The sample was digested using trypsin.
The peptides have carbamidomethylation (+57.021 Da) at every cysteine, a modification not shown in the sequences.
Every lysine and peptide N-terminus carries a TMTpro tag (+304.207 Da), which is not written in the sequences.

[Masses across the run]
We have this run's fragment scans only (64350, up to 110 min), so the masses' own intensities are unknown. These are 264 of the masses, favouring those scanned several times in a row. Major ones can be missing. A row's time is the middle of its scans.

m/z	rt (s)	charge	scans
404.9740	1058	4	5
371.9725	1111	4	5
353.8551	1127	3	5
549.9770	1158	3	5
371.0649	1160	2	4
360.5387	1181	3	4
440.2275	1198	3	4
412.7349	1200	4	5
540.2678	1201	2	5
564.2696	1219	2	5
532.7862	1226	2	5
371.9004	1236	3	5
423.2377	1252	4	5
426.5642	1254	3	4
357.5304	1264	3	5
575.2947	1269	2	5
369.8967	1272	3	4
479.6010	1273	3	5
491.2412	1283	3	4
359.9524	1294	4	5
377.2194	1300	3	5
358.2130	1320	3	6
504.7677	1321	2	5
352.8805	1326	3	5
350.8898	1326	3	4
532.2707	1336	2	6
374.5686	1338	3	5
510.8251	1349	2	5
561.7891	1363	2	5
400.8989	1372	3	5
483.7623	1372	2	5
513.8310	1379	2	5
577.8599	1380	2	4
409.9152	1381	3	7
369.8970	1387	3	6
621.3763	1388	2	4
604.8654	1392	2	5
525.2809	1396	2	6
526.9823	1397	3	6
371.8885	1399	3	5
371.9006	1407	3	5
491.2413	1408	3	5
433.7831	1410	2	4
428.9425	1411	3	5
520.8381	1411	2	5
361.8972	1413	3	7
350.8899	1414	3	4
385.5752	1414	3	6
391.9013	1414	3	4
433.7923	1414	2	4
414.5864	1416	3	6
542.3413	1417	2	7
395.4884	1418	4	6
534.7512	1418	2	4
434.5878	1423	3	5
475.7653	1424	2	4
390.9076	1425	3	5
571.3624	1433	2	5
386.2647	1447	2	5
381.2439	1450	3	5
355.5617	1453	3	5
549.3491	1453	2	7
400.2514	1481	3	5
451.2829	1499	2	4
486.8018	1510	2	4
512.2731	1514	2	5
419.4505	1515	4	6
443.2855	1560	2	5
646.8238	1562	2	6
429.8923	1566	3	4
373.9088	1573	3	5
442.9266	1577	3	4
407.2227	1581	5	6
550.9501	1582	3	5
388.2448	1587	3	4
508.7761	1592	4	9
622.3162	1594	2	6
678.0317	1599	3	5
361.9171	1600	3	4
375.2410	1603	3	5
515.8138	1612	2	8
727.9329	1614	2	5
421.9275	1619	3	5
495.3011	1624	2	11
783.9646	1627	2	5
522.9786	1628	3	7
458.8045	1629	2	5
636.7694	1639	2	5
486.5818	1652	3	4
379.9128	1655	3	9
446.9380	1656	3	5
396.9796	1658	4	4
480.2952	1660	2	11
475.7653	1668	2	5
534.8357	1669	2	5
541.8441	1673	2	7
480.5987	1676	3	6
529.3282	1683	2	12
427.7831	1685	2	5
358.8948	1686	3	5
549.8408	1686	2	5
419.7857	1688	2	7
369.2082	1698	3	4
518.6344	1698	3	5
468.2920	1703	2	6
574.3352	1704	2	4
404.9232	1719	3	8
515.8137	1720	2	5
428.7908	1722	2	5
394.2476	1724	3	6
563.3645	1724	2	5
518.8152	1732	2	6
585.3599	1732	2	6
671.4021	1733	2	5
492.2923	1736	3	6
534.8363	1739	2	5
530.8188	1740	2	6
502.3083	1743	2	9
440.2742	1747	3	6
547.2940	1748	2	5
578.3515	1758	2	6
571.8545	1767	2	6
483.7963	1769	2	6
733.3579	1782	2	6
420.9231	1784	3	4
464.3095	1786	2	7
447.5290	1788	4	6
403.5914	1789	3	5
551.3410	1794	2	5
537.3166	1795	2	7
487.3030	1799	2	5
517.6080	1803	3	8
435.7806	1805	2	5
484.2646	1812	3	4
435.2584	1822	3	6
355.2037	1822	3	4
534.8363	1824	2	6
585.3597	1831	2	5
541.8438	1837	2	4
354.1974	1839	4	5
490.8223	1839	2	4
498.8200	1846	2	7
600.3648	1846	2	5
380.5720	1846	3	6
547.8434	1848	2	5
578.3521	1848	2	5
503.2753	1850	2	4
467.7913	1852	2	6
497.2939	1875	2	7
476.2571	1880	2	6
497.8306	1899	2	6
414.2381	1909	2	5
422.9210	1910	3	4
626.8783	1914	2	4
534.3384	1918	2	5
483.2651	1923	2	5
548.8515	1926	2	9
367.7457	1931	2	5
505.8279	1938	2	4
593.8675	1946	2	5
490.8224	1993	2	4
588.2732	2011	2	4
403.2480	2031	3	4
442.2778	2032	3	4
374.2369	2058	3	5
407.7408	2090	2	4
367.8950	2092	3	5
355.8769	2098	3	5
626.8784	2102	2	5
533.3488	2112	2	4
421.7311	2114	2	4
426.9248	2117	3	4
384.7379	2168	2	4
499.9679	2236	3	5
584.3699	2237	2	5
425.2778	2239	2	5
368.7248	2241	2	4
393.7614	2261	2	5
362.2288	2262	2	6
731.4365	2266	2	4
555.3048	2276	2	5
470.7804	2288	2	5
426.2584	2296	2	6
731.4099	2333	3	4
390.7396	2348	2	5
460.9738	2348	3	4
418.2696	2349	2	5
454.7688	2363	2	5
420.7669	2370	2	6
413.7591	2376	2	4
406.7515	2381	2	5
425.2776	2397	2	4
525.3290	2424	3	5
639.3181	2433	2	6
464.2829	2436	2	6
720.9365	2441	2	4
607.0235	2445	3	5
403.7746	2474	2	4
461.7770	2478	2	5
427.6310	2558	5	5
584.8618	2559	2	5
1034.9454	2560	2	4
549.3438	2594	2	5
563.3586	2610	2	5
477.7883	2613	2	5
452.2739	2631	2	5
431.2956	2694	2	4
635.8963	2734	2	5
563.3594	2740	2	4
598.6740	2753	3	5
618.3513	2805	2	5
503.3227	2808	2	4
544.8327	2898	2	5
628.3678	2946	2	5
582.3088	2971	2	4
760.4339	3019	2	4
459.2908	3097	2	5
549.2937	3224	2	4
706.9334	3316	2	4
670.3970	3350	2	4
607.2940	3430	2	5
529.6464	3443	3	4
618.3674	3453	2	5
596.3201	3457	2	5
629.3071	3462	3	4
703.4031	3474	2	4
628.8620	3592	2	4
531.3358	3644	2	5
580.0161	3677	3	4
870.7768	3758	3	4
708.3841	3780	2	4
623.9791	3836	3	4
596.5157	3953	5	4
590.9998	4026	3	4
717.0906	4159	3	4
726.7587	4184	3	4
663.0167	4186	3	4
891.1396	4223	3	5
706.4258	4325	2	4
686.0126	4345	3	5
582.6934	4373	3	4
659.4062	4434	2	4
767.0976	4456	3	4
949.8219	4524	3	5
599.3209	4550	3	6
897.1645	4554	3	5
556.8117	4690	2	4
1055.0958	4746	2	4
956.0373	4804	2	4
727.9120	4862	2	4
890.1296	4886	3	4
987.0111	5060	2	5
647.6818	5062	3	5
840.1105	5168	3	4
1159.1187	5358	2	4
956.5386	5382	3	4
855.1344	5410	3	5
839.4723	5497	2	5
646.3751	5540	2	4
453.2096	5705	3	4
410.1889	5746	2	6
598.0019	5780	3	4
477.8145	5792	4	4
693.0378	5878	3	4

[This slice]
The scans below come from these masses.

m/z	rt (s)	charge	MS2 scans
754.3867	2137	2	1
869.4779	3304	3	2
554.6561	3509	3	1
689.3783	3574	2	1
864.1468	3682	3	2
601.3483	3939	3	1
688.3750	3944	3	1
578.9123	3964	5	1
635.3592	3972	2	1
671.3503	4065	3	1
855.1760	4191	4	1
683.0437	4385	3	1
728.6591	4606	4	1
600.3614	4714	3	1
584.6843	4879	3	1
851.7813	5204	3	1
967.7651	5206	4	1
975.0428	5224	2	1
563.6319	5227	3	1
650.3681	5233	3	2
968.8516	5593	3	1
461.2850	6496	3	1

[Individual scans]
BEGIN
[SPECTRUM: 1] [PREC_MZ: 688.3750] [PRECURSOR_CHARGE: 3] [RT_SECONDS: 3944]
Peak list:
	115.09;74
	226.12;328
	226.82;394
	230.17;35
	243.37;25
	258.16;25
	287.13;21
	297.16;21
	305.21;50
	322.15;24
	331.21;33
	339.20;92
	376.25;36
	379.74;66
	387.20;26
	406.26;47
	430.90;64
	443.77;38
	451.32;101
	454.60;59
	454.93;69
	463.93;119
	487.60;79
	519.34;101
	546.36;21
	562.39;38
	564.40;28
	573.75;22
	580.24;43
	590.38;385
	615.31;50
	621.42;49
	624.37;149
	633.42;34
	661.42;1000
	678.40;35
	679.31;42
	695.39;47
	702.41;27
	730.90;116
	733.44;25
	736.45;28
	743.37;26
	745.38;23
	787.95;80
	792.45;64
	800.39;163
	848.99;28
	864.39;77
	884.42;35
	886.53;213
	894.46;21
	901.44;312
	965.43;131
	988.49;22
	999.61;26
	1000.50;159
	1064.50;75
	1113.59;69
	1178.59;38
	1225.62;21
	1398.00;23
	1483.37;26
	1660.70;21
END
Fragment assignments:
y2-CH4SO	258.16
internal TGQ	287.13
internal APQ	297.16
whole tag	305.21
y2	322.15
internal PQL	339.20
y3-CH4SO	387.20
b1	406.26
b2	519.34
a3	562.39
y4	580.24
b3	590.38
y5-CH4SO	615.31
a4	633.42
b4	661.42
y5	679.31
y6-CH4SO	743.37
y7-CH4SO	800.39
y7	864.39
b6	886.53
y8-CH4SO	901.44
y8	965.43
b7	999.61
y9-CH4SO	1000.50
y9	1064.50
y10-CH4SO	1113.59
Best hit: TLAAPQLVTGQVEEM[Oxidation]R
Chance of being right: 99%

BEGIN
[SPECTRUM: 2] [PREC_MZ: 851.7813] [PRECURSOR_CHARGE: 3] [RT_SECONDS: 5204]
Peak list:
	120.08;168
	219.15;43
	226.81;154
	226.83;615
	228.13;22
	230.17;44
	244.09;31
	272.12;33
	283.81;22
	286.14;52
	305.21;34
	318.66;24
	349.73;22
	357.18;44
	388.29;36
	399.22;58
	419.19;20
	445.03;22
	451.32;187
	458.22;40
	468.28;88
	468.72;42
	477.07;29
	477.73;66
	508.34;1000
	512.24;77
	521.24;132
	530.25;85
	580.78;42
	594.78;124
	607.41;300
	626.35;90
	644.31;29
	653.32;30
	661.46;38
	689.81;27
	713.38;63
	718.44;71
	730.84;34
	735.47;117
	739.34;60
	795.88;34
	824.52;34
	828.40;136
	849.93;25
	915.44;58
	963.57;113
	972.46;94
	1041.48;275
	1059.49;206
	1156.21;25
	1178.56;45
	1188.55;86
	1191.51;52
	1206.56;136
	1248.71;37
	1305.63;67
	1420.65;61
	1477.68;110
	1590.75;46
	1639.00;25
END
Fragment assignments:
immonium F	120.08
internal QV	228.13
internal DQ	244.09
internal VN[Deamidated]G	272.12
internal N[Deamidated]GL	286.14
whole tag	305.21
internal LDQ	357.18
internal N[Deamidated]GLL	399.22
internal FVN[Deamidated]G	419.19
y1	451.32
b1	468.28
y2	508.34
y3	607.41
b3	626.35
b4	713.38
y4-NH3	718.44
y4	735.47
b5	828.40
b6	915.44
y6	963.57
b7	972.46
b8-H2O	1041.48
b8	1059.49
a9	1178.56
b9-H2O	1188.55
b9	1206.56
y9	1248.71
b10	1305.63
b11	1420.65
b12	1477.68
b13	1590.75
Best hit: YGTSDSGSFVN[Deamidated]GLLDQVGK
Chance of being right: 98%

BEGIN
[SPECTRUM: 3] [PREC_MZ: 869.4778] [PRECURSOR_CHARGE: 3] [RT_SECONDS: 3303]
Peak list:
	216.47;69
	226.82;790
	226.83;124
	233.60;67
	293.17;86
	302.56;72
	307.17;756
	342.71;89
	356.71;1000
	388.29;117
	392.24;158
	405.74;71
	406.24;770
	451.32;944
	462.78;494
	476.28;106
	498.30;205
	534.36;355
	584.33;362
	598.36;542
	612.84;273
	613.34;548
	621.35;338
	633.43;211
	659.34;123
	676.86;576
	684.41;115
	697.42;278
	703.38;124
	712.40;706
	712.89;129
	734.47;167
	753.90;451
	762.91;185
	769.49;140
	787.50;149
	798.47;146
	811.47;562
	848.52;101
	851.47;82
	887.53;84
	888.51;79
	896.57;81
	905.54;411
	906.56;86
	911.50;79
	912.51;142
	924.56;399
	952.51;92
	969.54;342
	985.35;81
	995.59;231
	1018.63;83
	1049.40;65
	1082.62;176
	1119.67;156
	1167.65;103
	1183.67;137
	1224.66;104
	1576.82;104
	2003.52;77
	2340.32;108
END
Fragment assignments:
b3++	307.17
b4++	356.71
b5++	406.24
y1	451.32
b6++	462.78
b2	476.28
b7++	498.30
y2-CH4SO	534.36
b9++	584.33
y2	598.36
b10++	612.84
b3	613.34
y3-CH4SO	633.43
b11++	676.86
y3	697.42
b12-H2O++	703.38
y4-CH4SO	734.47
b13-H2O++	753.90
b13++	762.91
y4	798.47
b5	811.47
y5-CH4SO	848.52
a6	896.57
y6-CH4SO	905.54
y5	912.51
b6	924.56
y6-NH3	952.51
y6	969.54
b7	995.59
y7	1082.62
y8-CH4SO	1119.67
b9	1167.65
y8	1183.67
b10	1224.66
Best hit: NGHVVIAGDGQATLGNTVM[Oxidation]K
Chance of being right: 99%

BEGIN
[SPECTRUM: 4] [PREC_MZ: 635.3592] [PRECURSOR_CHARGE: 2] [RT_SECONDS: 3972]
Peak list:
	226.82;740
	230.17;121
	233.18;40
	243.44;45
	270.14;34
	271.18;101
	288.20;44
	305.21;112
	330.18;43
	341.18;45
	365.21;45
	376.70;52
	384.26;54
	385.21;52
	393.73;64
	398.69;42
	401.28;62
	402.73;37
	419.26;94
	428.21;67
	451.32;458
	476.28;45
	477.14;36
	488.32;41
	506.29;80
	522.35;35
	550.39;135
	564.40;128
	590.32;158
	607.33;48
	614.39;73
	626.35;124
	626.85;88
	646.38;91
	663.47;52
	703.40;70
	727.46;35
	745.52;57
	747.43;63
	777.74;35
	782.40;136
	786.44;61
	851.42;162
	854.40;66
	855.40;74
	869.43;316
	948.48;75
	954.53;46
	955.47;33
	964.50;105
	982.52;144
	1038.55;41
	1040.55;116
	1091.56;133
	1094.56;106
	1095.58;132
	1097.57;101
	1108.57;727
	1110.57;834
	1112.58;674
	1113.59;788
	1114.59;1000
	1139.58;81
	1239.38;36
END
Fragment assignments:
y2-NH3	271.18
y2	288.20
whole tag	305.21
y3-NH3	384.26
y3	401.28
b1	419.26
y4	488.32
b2	506.29
a3	607.33
prec-H2O++	626.35
prec-NH3++	626.85
b4	782.40
b5-H2O	851.42
b5	869.43
b6-H2O	964.50
b6	982.52
b7	1095.58
Best hit: NSEFSLLR
Chance of being right: 99%

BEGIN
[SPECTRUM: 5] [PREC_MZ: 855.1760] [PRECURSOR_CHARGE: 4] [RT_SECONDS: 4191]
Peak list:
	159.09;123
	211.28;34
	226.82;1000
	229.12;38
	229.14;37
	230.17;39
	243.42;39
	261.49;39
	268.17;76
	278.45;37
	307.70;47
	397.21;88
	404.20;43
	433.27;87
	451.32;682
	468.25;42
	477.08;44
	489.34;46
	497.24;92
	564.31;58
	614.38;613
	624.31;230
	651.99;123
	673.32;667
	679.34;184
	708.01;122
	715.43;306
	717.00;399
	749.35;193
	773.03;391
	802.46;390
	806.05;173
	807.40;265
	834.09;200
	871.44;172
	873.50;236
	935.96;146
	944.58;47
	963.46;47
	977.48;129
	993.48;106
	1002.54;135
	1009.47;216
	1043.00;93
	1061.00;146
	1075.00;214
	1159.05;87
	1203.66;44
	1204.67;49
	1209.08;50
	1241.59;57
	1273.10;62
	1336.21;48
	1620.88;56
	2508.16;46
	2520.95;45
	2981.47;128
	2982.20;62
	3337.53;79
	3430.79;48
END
Fragment assignments:
immonium W	159.09
internal VE	229.12
internal PAV	268.17
y2++	307.70
internal PAVE	397.21
b1	433.27
y1	451.32
internal PAVEA	468.25
b2	564.31
y2	614.38
b12+++	624.31
b13+++	673.32
b3	679.34
y3	715.43
b14+++	717.00
b15+++	749.35
b16+++	773.03
y4	802.46
b17+++	806.05
b4	807.40
b11++	871.44
y5	873.50
b12++	935.96
b5	993.48
y6	1002.54
b13++	1009.47
b14++	1075.00
b16++	1159.05
b18++	1273.10
Best hit: QMDQWVELNRHEM[Oxidation]MPAVEASTYK
Chance of being right: 90%
Next best: QMDQWVELNRHEMM[Oxidation]PAVEASTYK, 5%
The doubt is over which residue is modified.

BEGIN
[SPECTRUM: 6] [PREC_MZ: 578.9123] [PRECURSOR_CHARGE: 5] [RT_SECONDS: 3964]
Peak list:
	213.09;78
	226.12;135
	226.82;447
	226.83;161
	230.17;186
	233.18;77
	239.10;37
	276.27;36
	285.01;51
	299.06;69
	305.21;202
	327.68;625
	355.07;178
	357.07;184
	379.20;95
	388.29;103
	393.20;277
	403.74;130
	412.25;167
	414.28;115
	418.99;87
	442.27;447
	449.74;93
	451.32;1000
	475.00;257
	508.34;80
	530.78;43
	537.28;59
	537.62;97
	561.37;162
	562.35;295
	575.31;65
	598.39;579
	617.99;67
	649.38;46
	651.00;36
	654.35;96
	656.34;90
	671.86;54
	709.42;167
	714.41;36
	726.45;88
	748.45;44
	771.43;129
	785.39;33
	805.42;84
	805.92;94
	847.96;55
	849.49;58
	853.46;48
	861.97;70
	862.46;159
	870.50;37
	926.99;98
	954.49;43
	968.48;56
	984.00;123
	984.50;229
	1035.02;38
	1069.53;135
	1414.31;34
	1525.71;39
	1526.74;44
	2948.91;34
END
Fragment assignments:
internal PD	213.09
internal PQ	226.12
whole tag	305.21
b3++	327.68
b4++	393.20
y4-NH3++	403.74
y4++	412.25
a1	414.28
b1	442.27
b5++	449.74
y1	451.32
b12+++	537.28
b12+++ iso1	537.62
prec-H2O^5	575.31
y2	598.39
b14+++	617.99
b3	654.35
b15+++	656.34
y3-NH3	709.42
y3	726.45
b4	785.39
b12++	805.42
b12++ iso1	805.92
y12++	853.46
b13++	861.97
b15++	984.00
b15++ iso1	984.50
Best hit: HPDMLTSVRPNGLEDTPQFK
Chance of being right: 99%

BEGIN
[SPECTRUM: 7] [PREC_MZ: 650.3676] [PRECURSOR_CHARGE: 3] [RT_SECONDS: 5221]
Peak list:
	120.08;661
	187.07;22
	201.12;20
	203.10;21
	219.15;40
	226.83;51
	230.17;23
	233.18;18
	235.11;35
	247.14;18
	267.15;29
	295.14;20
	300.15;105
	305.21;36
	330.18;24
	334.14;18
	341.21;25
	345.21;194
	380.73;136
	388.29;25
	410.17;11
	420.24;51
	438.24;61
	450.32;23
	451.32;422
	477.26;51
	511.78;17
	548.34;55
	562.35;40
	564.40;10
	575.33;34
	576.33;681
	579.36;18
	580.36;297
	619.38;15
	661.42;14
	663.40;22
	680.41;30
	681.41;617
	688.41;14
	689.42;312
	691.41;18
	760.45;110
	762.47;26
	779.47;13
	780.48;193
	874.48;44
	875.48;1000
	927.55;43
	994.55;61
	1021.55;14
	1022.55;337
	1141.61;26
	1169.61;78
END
Fragment assignments:
immonium F	120.08
internal AD	187.07
internal VT	201.12
internal FV-CO	219.15
internal FV	247.14
internal FF-CO	267.15
internal FF	295.14
internal IAD	300.15
whole tag	305.21
internal ADF	334.14
y3++	341.21
internal DFF	410.17
b1	420.24
y1	451.32
b2	477.26
a3	548.34
y2-H2O	562.35
b3	576.33
y2	580.36
a4	661.42
y3-H2O	663.40
y3	681.41
b4	689.42
b5	760.45
y4-H2O	762.47
y4	780.48
b6	875.48
y5	927.55
a7	994.55
b7	1022.55
a8	1141.61
b8	1169.61
Best hit: DGVIADFFVTEK
Chance of being right: 99%

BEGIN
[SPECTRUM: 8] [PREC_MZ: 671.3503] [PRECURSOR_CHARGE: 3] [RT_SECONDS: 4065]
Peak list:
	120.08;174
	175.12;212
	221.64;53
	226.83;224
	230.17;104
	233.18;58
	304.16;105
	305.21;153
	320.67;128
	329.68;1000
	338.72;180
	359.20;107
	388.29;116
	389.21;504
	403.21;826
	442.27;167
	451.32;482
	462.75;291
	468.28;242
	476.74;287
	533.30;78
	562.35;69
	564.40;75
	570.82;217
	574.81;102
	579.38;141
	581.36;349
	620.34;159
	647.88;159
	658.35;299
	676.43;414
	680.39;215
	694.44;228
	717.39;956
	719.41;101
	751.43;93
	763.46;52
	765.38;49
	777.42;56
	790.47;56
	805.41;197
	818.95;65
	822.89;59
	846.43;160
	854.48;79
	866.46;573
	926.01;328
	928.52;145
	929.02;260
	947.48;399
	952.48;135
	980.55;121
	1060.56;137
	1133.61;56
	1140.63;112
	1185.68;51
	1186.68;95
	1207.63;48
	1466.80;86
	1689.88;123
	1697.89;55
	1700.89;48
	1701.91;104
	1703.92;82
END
Fragment assignments:
immonium F	120.08
y1	175.12
b1++	221.64
whole tag	305.21
b3-H2O++	320.67
b3++	329.68
y7++	359.20
b4++	403.21
b1	442.27
b5++	476.74
y5	533.30
b7-H2O++	574.81
y6	620.34
b3	658.35
y7	717.39
a4	777.42
b4	805.41
y8	846.43
y9	947.48
b5	952.48
y10	1060.56
y11	1207.63
Best hit: HTDFFLTEPSSSALR
Chance of being right: 99%
Likely co-fragmented peptide: FLDADIQNNPQK [z=3] - y1 451.32, y2 579.38, y3 676.43, b3 680.39, b4 751.43, y4 790.47, b5 866.46

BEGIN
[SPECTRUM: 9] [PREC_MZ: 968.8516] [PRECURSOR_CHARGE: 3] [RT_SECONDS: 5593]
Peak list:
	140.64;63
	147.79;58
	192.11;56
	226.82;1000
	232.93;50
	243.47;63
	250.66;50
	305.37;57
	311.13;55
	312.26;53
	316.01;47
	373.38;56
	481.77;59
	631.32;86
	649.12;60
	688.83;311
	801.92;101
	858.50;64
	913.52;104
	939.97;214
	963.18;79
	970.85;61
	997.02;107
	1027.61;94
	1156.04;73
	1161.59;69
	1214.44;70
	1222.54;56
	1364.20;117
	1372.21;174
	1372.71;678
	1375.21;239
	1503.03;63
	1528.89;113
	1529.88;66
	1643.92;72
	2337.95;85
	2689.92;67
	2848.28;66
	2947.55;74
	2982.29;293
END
Fragment assignments:
b6++	481.77
b9++	631.32
b10++	688.83
b12++	801.92
y9	913.52
b14++	939.97
prec-NH3+++	963.18
y14	1528.89
y15	1643.92
Best hit: GEEVSRPSDDILFEIAQLAAQGVR
Chance of being right: 90%

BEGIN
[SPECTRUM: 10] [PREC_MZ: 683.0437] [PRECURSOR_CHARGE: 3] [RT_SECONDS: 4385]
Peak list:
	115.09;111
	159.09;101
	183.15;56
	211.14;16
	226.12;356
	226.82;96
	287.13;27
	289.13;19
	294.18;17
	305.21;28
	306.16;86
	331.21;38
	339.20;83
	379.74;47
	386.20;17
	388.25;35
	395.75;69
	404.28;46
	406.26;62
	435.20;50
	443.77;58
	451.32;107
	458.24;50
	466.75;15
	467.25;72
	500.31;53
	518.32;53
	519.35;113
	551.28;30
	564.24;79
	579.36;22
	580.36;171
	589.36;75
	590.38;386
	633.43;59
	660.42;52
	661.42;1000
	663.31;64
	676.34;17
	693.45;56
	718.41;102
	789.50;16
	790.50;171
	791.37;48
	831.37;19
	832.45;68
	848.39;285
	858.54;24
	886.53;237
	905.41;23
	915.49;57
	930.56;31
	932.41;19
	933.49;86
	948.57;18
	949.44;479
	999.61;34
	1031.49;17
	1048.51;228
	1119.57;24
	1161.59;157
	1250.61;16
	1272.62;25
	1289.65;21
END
Relative to scan 1, this peptide measures about 15.99 Da lighter. Recurring here: that scan's b1, b2, b3, b4, b6 and b7. Shifted by that mass: that scan's y2 to 306.16, y4 to 564.24, y5 to 663.31, y7 to 848.39, y8 to 949.44.
Fragment assignments:
internal PQ	226.12
internal TGQ	287.13
y2-NH3	289.13
whole tag	305.21
y2	306.16
internal PQL	339.20
internal VTGQ	386.20
b1	406.26
y3	435.20
b2	519.35
y4	564.24
b3	590.38
a4	633.43
b4	661.42
y5	663.31
y6	791.37
y7-NH3	831.37
y7	848.39
a6	858.54
b6	886.53
y8-NH3	932.41
y8	949.44
b7	999.61
y9-NH3	1031.49
y9	1048.51
y10	1161.59
y11-NH3	1272.62
y11	1289.65
Best hit: TLAAPQLVTGQVEEMR
Chance of being right: 99%
Likely co-fragmented peptide: VNAENTWMSGPQYGTPIEK [z=4] - y1 451.32, b2 518.32, y2 580.36, b3 589.36, y3 693.45, b4 718.41, y4 790.50, b5 832.45, b6 933.49, y6 948.57, b7 1119.57, b8 1250.61

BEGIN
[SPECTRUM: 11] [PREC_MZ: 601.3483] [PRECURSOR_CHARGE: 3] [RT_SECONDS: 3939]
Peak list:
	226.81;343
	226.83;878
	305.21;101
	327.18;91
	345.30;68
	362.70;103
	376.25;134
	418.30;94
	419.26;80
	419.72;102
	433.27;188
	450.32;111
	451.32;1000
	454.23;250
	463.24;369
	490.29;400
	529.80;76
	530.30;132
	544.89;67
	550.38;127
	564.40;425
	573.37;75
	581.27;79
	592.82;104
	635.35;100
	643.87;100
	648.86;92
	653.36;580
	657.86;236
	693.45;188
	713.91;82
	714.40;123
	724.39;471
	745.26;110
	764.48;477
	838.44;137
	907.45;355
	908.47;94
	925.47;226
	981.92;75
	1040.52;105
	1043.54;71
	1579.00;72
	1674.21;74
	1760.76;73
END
Fragment assignments:
whole tag	305.21
b1	376.25
y1	451.32
b2	490.29
y2	564.40
b3-H2O	635.35
b3	653.36
y3	693.45
b4	724.39
y4	764.48
b5	838.44
b6-H2O	907.45
b6	925.47
Best hit: ANYANSIAEIK
Chance of being right: 99%

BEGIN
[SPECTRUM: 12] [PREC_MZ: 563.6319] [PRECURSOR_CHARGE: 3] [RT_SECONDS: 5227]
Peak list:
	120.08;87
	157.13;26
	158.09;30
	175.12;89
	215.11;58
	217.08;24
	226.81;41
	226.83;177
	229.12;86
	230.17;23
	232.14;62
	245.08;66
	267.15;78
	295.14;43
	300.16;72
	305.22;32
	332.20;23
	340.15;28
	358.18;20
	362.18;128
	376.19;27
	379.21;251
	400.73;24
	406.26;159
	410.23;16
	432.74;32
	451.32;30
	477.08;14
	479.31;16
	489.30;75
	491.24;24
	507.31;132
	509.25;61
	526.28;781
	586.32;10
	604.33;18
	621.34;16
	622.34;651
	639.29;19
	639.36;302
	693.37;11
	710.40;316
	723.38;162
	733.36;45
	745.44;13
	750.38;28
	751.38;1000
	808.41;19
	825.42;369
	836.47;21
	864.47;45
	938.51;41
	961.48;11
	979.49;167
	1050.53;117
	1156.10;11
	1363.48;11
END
Fragment assignments:
immonium F	120.08
y1-NH3	158.09
y1	175.12
y2-NH3	215.11
internal TD	217.08
internal LD	229.12
y2	232.14
internal DE	245.08
internal FF-CO	267.15
internal FF	295.14
internal LDA	300.16
whole tag	305.22
internal AIF	332.20
y3-NH3	362.18
y3	379.21
b1	406.26
a2	479.31
b2-H2O	489.30
b2	507.31
y4-NH3	509.25
y4	526.28
b3-H2O	604.33
b3	622.34
y5	639.36
y6-NH3	693.37
y6	710.40
a4	723.38
b4-H2O	733.36
b4	751.38
y7	825.42
b5	864.47
y8	938.51
b6-H2O	961.48
b6	979.49
b7	1050.53
Best hit: TTDELDAIFFGR
Chance of being right: 99%

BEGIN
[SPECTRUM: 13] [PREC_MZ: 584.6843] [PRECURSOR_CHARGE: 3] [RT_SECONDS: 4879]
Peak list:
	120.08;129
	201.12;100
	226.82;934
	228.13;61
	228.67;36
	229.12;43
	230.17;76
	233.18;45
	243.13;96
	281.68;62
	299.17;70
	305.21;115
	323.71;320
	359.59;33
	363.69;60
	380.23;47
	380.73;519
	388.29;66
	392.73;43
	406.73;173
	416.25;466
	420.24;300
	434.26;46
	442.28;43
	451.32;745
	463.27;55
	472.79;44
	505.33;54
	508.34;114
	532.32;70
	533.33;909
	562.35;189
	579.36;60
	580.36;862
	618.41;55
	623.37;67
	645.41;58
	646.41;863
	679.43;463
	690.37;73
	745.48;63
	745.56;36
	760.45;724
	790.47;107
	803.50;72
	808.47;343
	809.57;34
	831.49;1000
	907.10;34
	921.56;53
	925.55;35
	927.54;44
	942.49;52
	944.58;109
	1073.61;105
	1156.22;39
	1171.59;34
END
Fragment assignments:
internal EV-CO	201.12
internal IN	228.13
internal EV	229.12
internal LE	243.13
y2-H2O++	281.68
internal INA	299.17
whole tag	305.21
b1	420.24
y1	451.32
a2	505.33
b2	533.33
y2-H2O	562.35
y2	580.36
a3	618.41
b3	646.41
y3	679.43
b4	760.45
y4-H2O	790.47
a5	803.50
y4	808.47
b5	831.49
y5	921.56
b6-NH3	927.54
b6	944.58
b7	1073.61
Best hit: DLINALEVEK
Chance of being right: 99%

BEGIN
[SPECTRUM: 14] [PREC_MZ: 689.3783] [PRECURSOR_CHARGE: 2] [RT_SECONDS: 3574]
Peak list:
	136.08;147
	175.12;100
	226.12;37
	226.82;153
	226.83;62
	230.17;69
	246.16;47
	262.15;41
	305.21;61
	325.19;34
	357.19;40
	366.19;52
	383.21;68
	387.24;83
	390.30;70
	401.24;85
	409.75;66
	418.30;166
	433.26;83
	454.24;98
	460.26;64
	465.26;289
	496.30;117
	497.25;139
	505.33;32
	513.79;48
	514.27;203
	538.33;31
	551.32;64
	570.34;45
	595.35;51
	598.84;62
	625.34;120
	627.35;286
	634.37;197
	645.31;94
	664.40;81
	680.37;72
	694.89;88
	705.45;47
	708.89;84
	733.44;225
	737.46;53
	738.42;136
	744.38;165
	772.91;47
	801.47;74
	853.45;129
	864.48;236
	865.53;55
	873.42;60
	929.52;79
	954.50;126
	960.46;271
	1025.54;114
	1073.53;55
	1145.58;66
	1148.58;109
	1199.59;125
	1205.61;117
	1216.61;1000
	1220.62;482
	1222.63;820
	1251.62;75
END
Fragment assignments:
y1	175.12
internal PGA	226.12
whole tag	305.21
a1	390.30
b1	418.30
y6-NH3	497.25
b2	505.33
y6	514.27
b3	634.37
y7	645.31
prec-H2O++	680.37
a4	705.45
b4	733.44
y8	744.38
b5	864.48
y9	873.42
y10	960.46
Best hit: LSEVMPGAGGR
Chance of being right: 99%
Likely co-fragmented peptide: VM[Oxidation]IHQPLGGYQGQATDIEIHAR [z=4] - y2 246.16, y3 383.21, y4 496.30, b2 551.32, y5 625.34, b3 664.40, y6 738.42, y7 853.45, b5 929.52, y8 954.50, y9 1025.54

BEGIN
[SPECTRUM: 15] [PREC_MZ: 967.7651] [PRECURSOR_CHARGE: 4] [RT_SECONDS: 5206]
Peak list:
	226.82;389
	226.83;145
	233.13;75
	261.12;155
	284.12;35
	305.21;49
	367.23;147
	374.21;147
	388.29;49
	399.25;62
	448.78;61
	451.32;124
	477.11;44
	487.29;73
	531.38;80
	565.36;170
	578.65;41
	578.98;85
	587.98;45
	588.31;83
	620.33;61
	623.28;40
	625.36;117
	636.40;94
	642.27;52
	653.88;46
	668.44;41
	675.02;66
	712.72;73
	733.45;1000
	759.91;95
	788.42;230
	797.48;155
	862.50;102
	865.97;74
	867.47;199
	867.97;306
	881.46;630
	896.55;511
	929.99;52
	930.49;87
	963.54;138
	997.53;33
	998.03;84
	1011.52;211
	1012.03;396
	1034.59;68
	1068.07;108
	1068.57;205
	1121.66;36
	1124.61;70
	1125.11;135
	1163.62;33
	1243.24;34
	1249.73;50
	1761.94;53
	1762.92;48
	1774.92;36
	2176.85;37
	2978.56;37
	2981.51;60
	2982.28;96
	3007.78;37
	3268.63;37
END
Fragment assignments:
internal PY-CO	233.13
internal PY	261.12
whole tag	305.21
y4++	367.23
internal PYL	374.21
b4++	399.25
b5++	448.78
y1	451.32
internal PYLL	487.29
b2	531.38
y2	565.36
internal PQQGPD	623.28
b8++	625.36
y3	636.40
b9++	653.88
b3	668.44
y4	733.45
b11++	759.91
b12++	788.42
b4	797.48
y5	862.50
y14++	867.47
y14++ iso1	867.97
b13++	881.46
b5	896.55
b14++	929.99
b14++ iso1	930.49
y6	963.54
b15++	1011.52
b15++ iso1	1012.03
y7	1034.59
b16++	1068.07
b16++ iso1	1068.57
b7	1121.66
b17++	1124.61
b17++ iso1	1125.11
y8	1163.62
b8	1249.73
Best hit: LIHEVPQQGPDGWPYLLVETGAEATEPANK
Chance of being right: 99%

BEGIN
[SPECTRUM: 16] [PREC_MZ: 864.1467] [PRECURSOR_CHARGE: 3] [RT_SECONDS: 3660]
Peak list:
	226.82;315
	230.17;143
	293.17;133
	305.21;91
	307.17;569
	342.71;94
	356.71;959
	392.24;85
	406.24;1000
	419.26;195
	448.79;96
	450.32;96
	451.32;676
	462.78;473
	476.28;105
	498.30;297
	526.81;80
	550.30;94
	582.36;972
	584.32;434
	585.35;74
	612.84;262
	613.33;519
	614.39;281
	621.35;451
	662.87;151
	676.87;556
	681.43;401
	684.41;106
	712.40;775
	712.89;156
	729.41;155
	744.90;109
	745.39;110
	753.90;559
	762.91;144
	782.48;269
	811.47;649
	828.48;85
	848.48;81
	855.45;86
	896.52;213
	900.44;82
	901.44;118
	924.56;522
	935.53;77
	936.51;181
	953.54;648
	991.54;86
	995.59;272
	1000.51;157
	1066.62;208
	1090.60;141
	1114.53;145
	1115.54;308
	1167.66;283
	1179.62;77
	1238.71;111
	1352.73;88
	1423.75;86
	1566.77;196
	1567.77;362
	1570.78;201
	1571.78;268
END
Compared with scan 3, this peptide measures about 15.99 Da lighter. Recurring here: scan 3's b6++, b7, b7++, b9++, b10++, b11++, b13++ and y1. Moved by the same mass: scan 3's y2 to 582.36, y3 to 681.43, y4 to 782.48, y5 to 896.52, y6 to 953.54.
Fragment assignments:
whole tag	305.21
b3++	307.17
b4++	356.71
b5++	406.24
b1	419.26
y1	451.32
b6++	462.78
b2	476.28
b7++	498.30
b8++	526.81
y2	582.36
b9++	584.32
a3	585.35
b10++	612.84
b3	613.33
b11++	676.87
y3	681.43
b13-H2O++	753.90
b13++	762.91
y4	782.48
b5	811.47
y5	896.52
b6	924.56
y6-H2O	935.53
y6-NH3	936.51
y6	953.54
b7	995.59
y7	1066.62
y9	1238.71
b11	1352.73
Best hit: NGHVVIAGDGQATLGNTVMK
Chance of being right: 99%

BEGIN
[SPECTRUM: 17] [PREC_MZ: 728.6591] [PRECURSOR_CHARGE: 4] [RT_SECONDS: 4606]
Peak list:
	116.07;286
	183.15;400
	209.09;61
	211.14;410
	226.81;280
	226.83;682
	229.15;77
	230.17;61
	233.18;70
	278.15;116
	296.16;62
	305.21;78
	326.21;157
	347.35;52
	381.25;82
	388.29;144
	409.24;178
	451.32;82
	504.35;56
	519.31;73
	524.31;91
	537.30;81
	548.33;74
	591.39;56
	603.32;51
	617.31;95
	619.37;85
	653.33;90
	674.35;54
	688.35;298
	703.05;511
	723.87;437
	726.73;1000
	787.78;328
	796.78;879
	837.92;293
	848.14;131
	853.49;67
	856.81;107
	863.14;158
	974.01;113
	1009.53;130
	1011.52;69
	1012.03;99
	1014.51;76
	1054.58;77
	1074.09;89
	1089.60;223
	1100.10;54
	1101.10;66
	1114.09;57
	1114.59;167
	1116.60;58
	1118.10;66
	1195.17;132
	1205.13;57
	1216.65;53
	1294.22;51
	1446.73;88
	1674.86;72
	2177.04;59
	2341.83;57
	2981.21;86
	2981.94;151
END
Fragment assignments:
y1	116.07
y2-H2O	211.14
y2	229.15
internal PTP-H2O	278.15
internal PTP	296.16
whole tag	305.21
y3	326.21
y4-H2O	409.24
internal KA	504.35
b2	519.31
y5	524.31
b7++	537.30
internal DK	548.33
b8++	617.31
y6-H2O	619.37
b10++	688.35
b14+++	703.05
b11++	723.87
b15+++	726.73
b17+++	796.78
b13++	837.92
b15++	1089.60
b11	1446.73
Best hit: VDRPTAECAAALDKAPLPTPLP
Chance of being right: 99%

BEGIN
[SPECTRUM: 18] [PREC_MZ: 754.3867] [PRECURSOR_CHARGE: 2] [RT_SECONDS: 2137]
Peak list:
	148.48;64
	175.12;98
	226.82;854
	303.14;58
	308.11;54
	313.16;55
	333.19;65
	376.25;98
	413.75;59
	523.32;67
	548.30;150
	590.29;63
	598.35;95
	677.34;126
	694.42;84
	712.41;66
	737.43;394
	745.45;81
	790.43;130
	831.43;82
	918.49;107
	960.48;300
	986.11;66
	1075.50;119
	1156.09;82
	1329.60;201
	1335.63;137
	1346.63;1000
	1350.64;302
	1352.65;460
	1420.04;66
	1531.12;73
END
Fragment assignments:
y1	175.12
y3	333.19
b2	548.30
y5	590.29
b3	677.34
b4	790.43
y7	831.43
b5	918.49
y8	960.48
y9	1075.50
Best hit: QDELQQEASR
Chance of being right: 99%

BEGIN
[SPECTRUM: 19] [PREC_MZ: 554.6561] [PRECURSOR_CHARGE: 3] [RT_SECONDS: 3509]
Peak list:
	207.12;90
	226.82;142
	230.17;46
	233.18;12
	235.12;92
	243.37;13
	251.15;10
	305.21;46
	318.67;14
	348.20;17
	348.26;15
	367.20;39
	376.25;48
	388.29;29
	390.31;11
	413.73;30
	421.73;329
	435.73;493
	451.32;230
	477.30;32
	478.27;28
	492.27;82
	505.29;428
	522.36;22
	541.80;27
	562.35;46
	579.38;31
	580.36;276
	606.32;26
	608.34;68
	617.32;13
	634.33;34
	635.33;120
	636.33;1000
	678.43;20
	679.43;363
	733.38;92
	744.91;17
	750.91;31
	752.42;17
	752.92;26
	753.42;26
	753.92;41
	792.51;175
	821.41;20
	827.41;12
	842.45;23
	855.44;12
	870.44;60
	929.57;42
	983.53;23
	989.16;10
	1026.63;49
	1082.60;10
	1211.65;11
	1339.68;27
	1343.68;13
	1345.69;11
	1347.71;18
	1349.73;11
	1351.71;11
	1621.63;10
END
Fragment assignments:
internal PH-CO	207.12
internal PH	235.12
internal HL	251.15
whole tag	305.21
internal PHL	348.20
a1	348.26
b1	376.25
b5++	435.73
y1	451.32
a2	477.30
b6++	492.27
b2	505.29
b7++	541.80
y2-H2O	562.35
y2	580.36
b8++	606.32
a3	608.34
b3	636.33
y3	679.43
b4	733.38
y4	792.51
a5	842.45
b5	870.44
y5	929.57
b6	983.53
y6	1026.63
b7	1082.60
b8	1211.65
Best hit: AEMPHLVEK
Chance of being right: 99%

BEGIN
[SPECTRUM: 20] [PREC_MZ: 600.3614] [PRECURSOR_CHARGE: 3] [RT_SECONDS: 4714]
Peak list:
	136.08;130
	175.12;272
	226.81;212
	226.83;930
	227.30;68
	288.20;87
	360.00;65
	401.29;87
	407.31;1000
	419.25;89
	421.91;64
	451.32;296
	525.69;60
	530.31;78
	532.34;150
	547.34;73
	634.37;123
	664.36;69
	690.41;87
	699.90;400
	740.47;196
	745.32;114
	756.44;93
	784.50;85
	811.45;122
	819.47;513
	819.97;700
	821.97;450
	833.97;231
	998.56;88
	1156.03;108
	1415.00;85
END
Fragment assignments:
y1	175.12
y2	288.20
y3	401.29
b1	419.25
b6++	530.31
b2	532.34
y10++	634.37
b9++	699.90
y6	740.47
b10++	756.44
b4-NH3	784.50
Best hit: NLLREEPLEILR
Chance of being right: 99%

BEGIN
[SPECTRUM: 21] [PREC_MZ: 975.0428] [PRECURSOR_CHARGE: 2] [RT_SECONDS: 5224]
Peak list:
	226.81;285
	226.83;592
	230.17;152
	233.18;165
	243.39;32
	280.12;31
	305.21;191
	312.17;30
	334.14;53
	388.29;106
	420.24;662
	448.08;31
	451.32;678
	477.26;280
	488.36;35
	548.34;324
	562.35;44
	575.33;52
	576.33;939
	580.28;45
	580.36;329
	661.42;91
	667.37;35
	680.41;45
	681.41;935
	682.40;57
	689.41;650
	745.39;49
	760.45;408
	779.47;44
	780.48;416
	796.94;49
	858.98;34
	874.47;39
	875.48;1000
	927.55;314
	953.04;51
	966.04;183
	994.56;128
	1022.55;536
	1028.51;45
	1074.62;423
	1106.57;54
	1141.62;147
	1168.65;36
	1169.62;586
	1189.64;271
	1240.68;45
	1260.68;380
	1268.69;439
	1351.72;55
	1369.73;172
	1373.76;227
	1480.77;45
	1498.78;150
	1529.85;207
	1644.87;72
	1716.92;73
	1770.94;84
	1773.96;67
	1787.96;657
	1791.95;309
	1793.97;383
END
Same neutral mass as scan 7, in a different charge state and at about the same time. Recurring here: scan 7's b6, b7, b8, y1, y2, y3, y4 and y5.
Fragment assignments:
whole tag	305.21
internal ADF	334.14
b1	420.24
y1	451.32
b2	477.26
a3	548.34
y2-H2O	562.35
b3	576.33
y2	580.36
a4	661.42
y3	681.41
b4	689.41
b5	760.45
y4	780.48
b6	875.48
y5	927.55
prec-H2O++	966.04
a7	994.56
b7	1022.55
y6	1074.62
a8	1141.62
b8	1169.62
y7	1189.64
a9	1240.68
y8	1260.68
b9	1268.69
b10-H2O	1351.72
b10	1369.73
y9	1373.76
b11-H2O	1480.77
b11	1498.78
y11	1529.85
Best hit: DGVIADFFVTEK
Chance of being right: 99%

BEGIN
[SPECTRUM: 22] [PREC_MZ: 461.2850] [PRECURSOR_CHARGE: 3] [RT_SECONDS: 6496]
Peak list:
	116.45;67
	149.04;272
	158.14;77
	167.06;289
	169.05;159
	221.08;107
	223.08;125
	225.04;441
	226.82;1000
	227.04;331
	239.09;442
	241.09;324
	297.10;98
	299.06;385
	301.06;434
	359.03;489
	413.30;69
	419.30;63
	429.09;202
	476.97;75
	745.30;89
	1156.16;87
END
Fragment assignments: no assignments
Best hit: unidentified

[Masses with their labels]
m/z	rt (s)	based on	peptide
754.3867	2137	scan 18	QDELQQEASR
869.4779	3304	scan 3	NGHVVIAGDGQATLGNTVM[Oxidation]K
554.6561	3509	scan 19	AEMPHLVEK
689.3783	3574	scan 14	LSEVMPGAGGR
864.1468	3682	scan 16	NGHVVIAGDGQATLGNTVMK
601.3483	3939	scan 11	ANYANSIAEIK
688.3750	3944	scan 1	TLAAPQLVTGQVEEM[Oxidation]R
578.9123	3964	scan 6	HPDMLTSVRPNGLEDTPQFK
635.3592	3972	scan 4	NSEFSLLR
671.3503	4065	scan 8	HTDFFLTEPSSSALR
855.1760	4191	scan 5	QMDQWVELNRHEM[Oxidation]MPAVEASTYK (site uncertain)
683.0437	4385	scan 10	TLAAPQLVTGQVEEMR
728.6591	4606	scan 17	VDRPTAECAAALDKAPLPTPLP
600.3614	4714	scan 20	NLLREEPLEILR
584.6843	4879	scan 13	DLINALEVEK
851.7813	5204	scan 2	YGTSDSGSFVN[Deamidated]GLLDQVGK
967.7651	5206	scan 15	LIHEVPQQGPDGWPYLLVETGAEATEPANK
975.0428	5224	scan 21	DGVIADFFVTEK
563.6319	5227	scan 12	TTDELDAIFFGR
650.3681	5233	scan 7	DGVIADFFVTEK
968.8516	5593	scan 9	GEEVSRPSDDILFEIAQLAAQGVR
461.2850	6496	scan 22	no label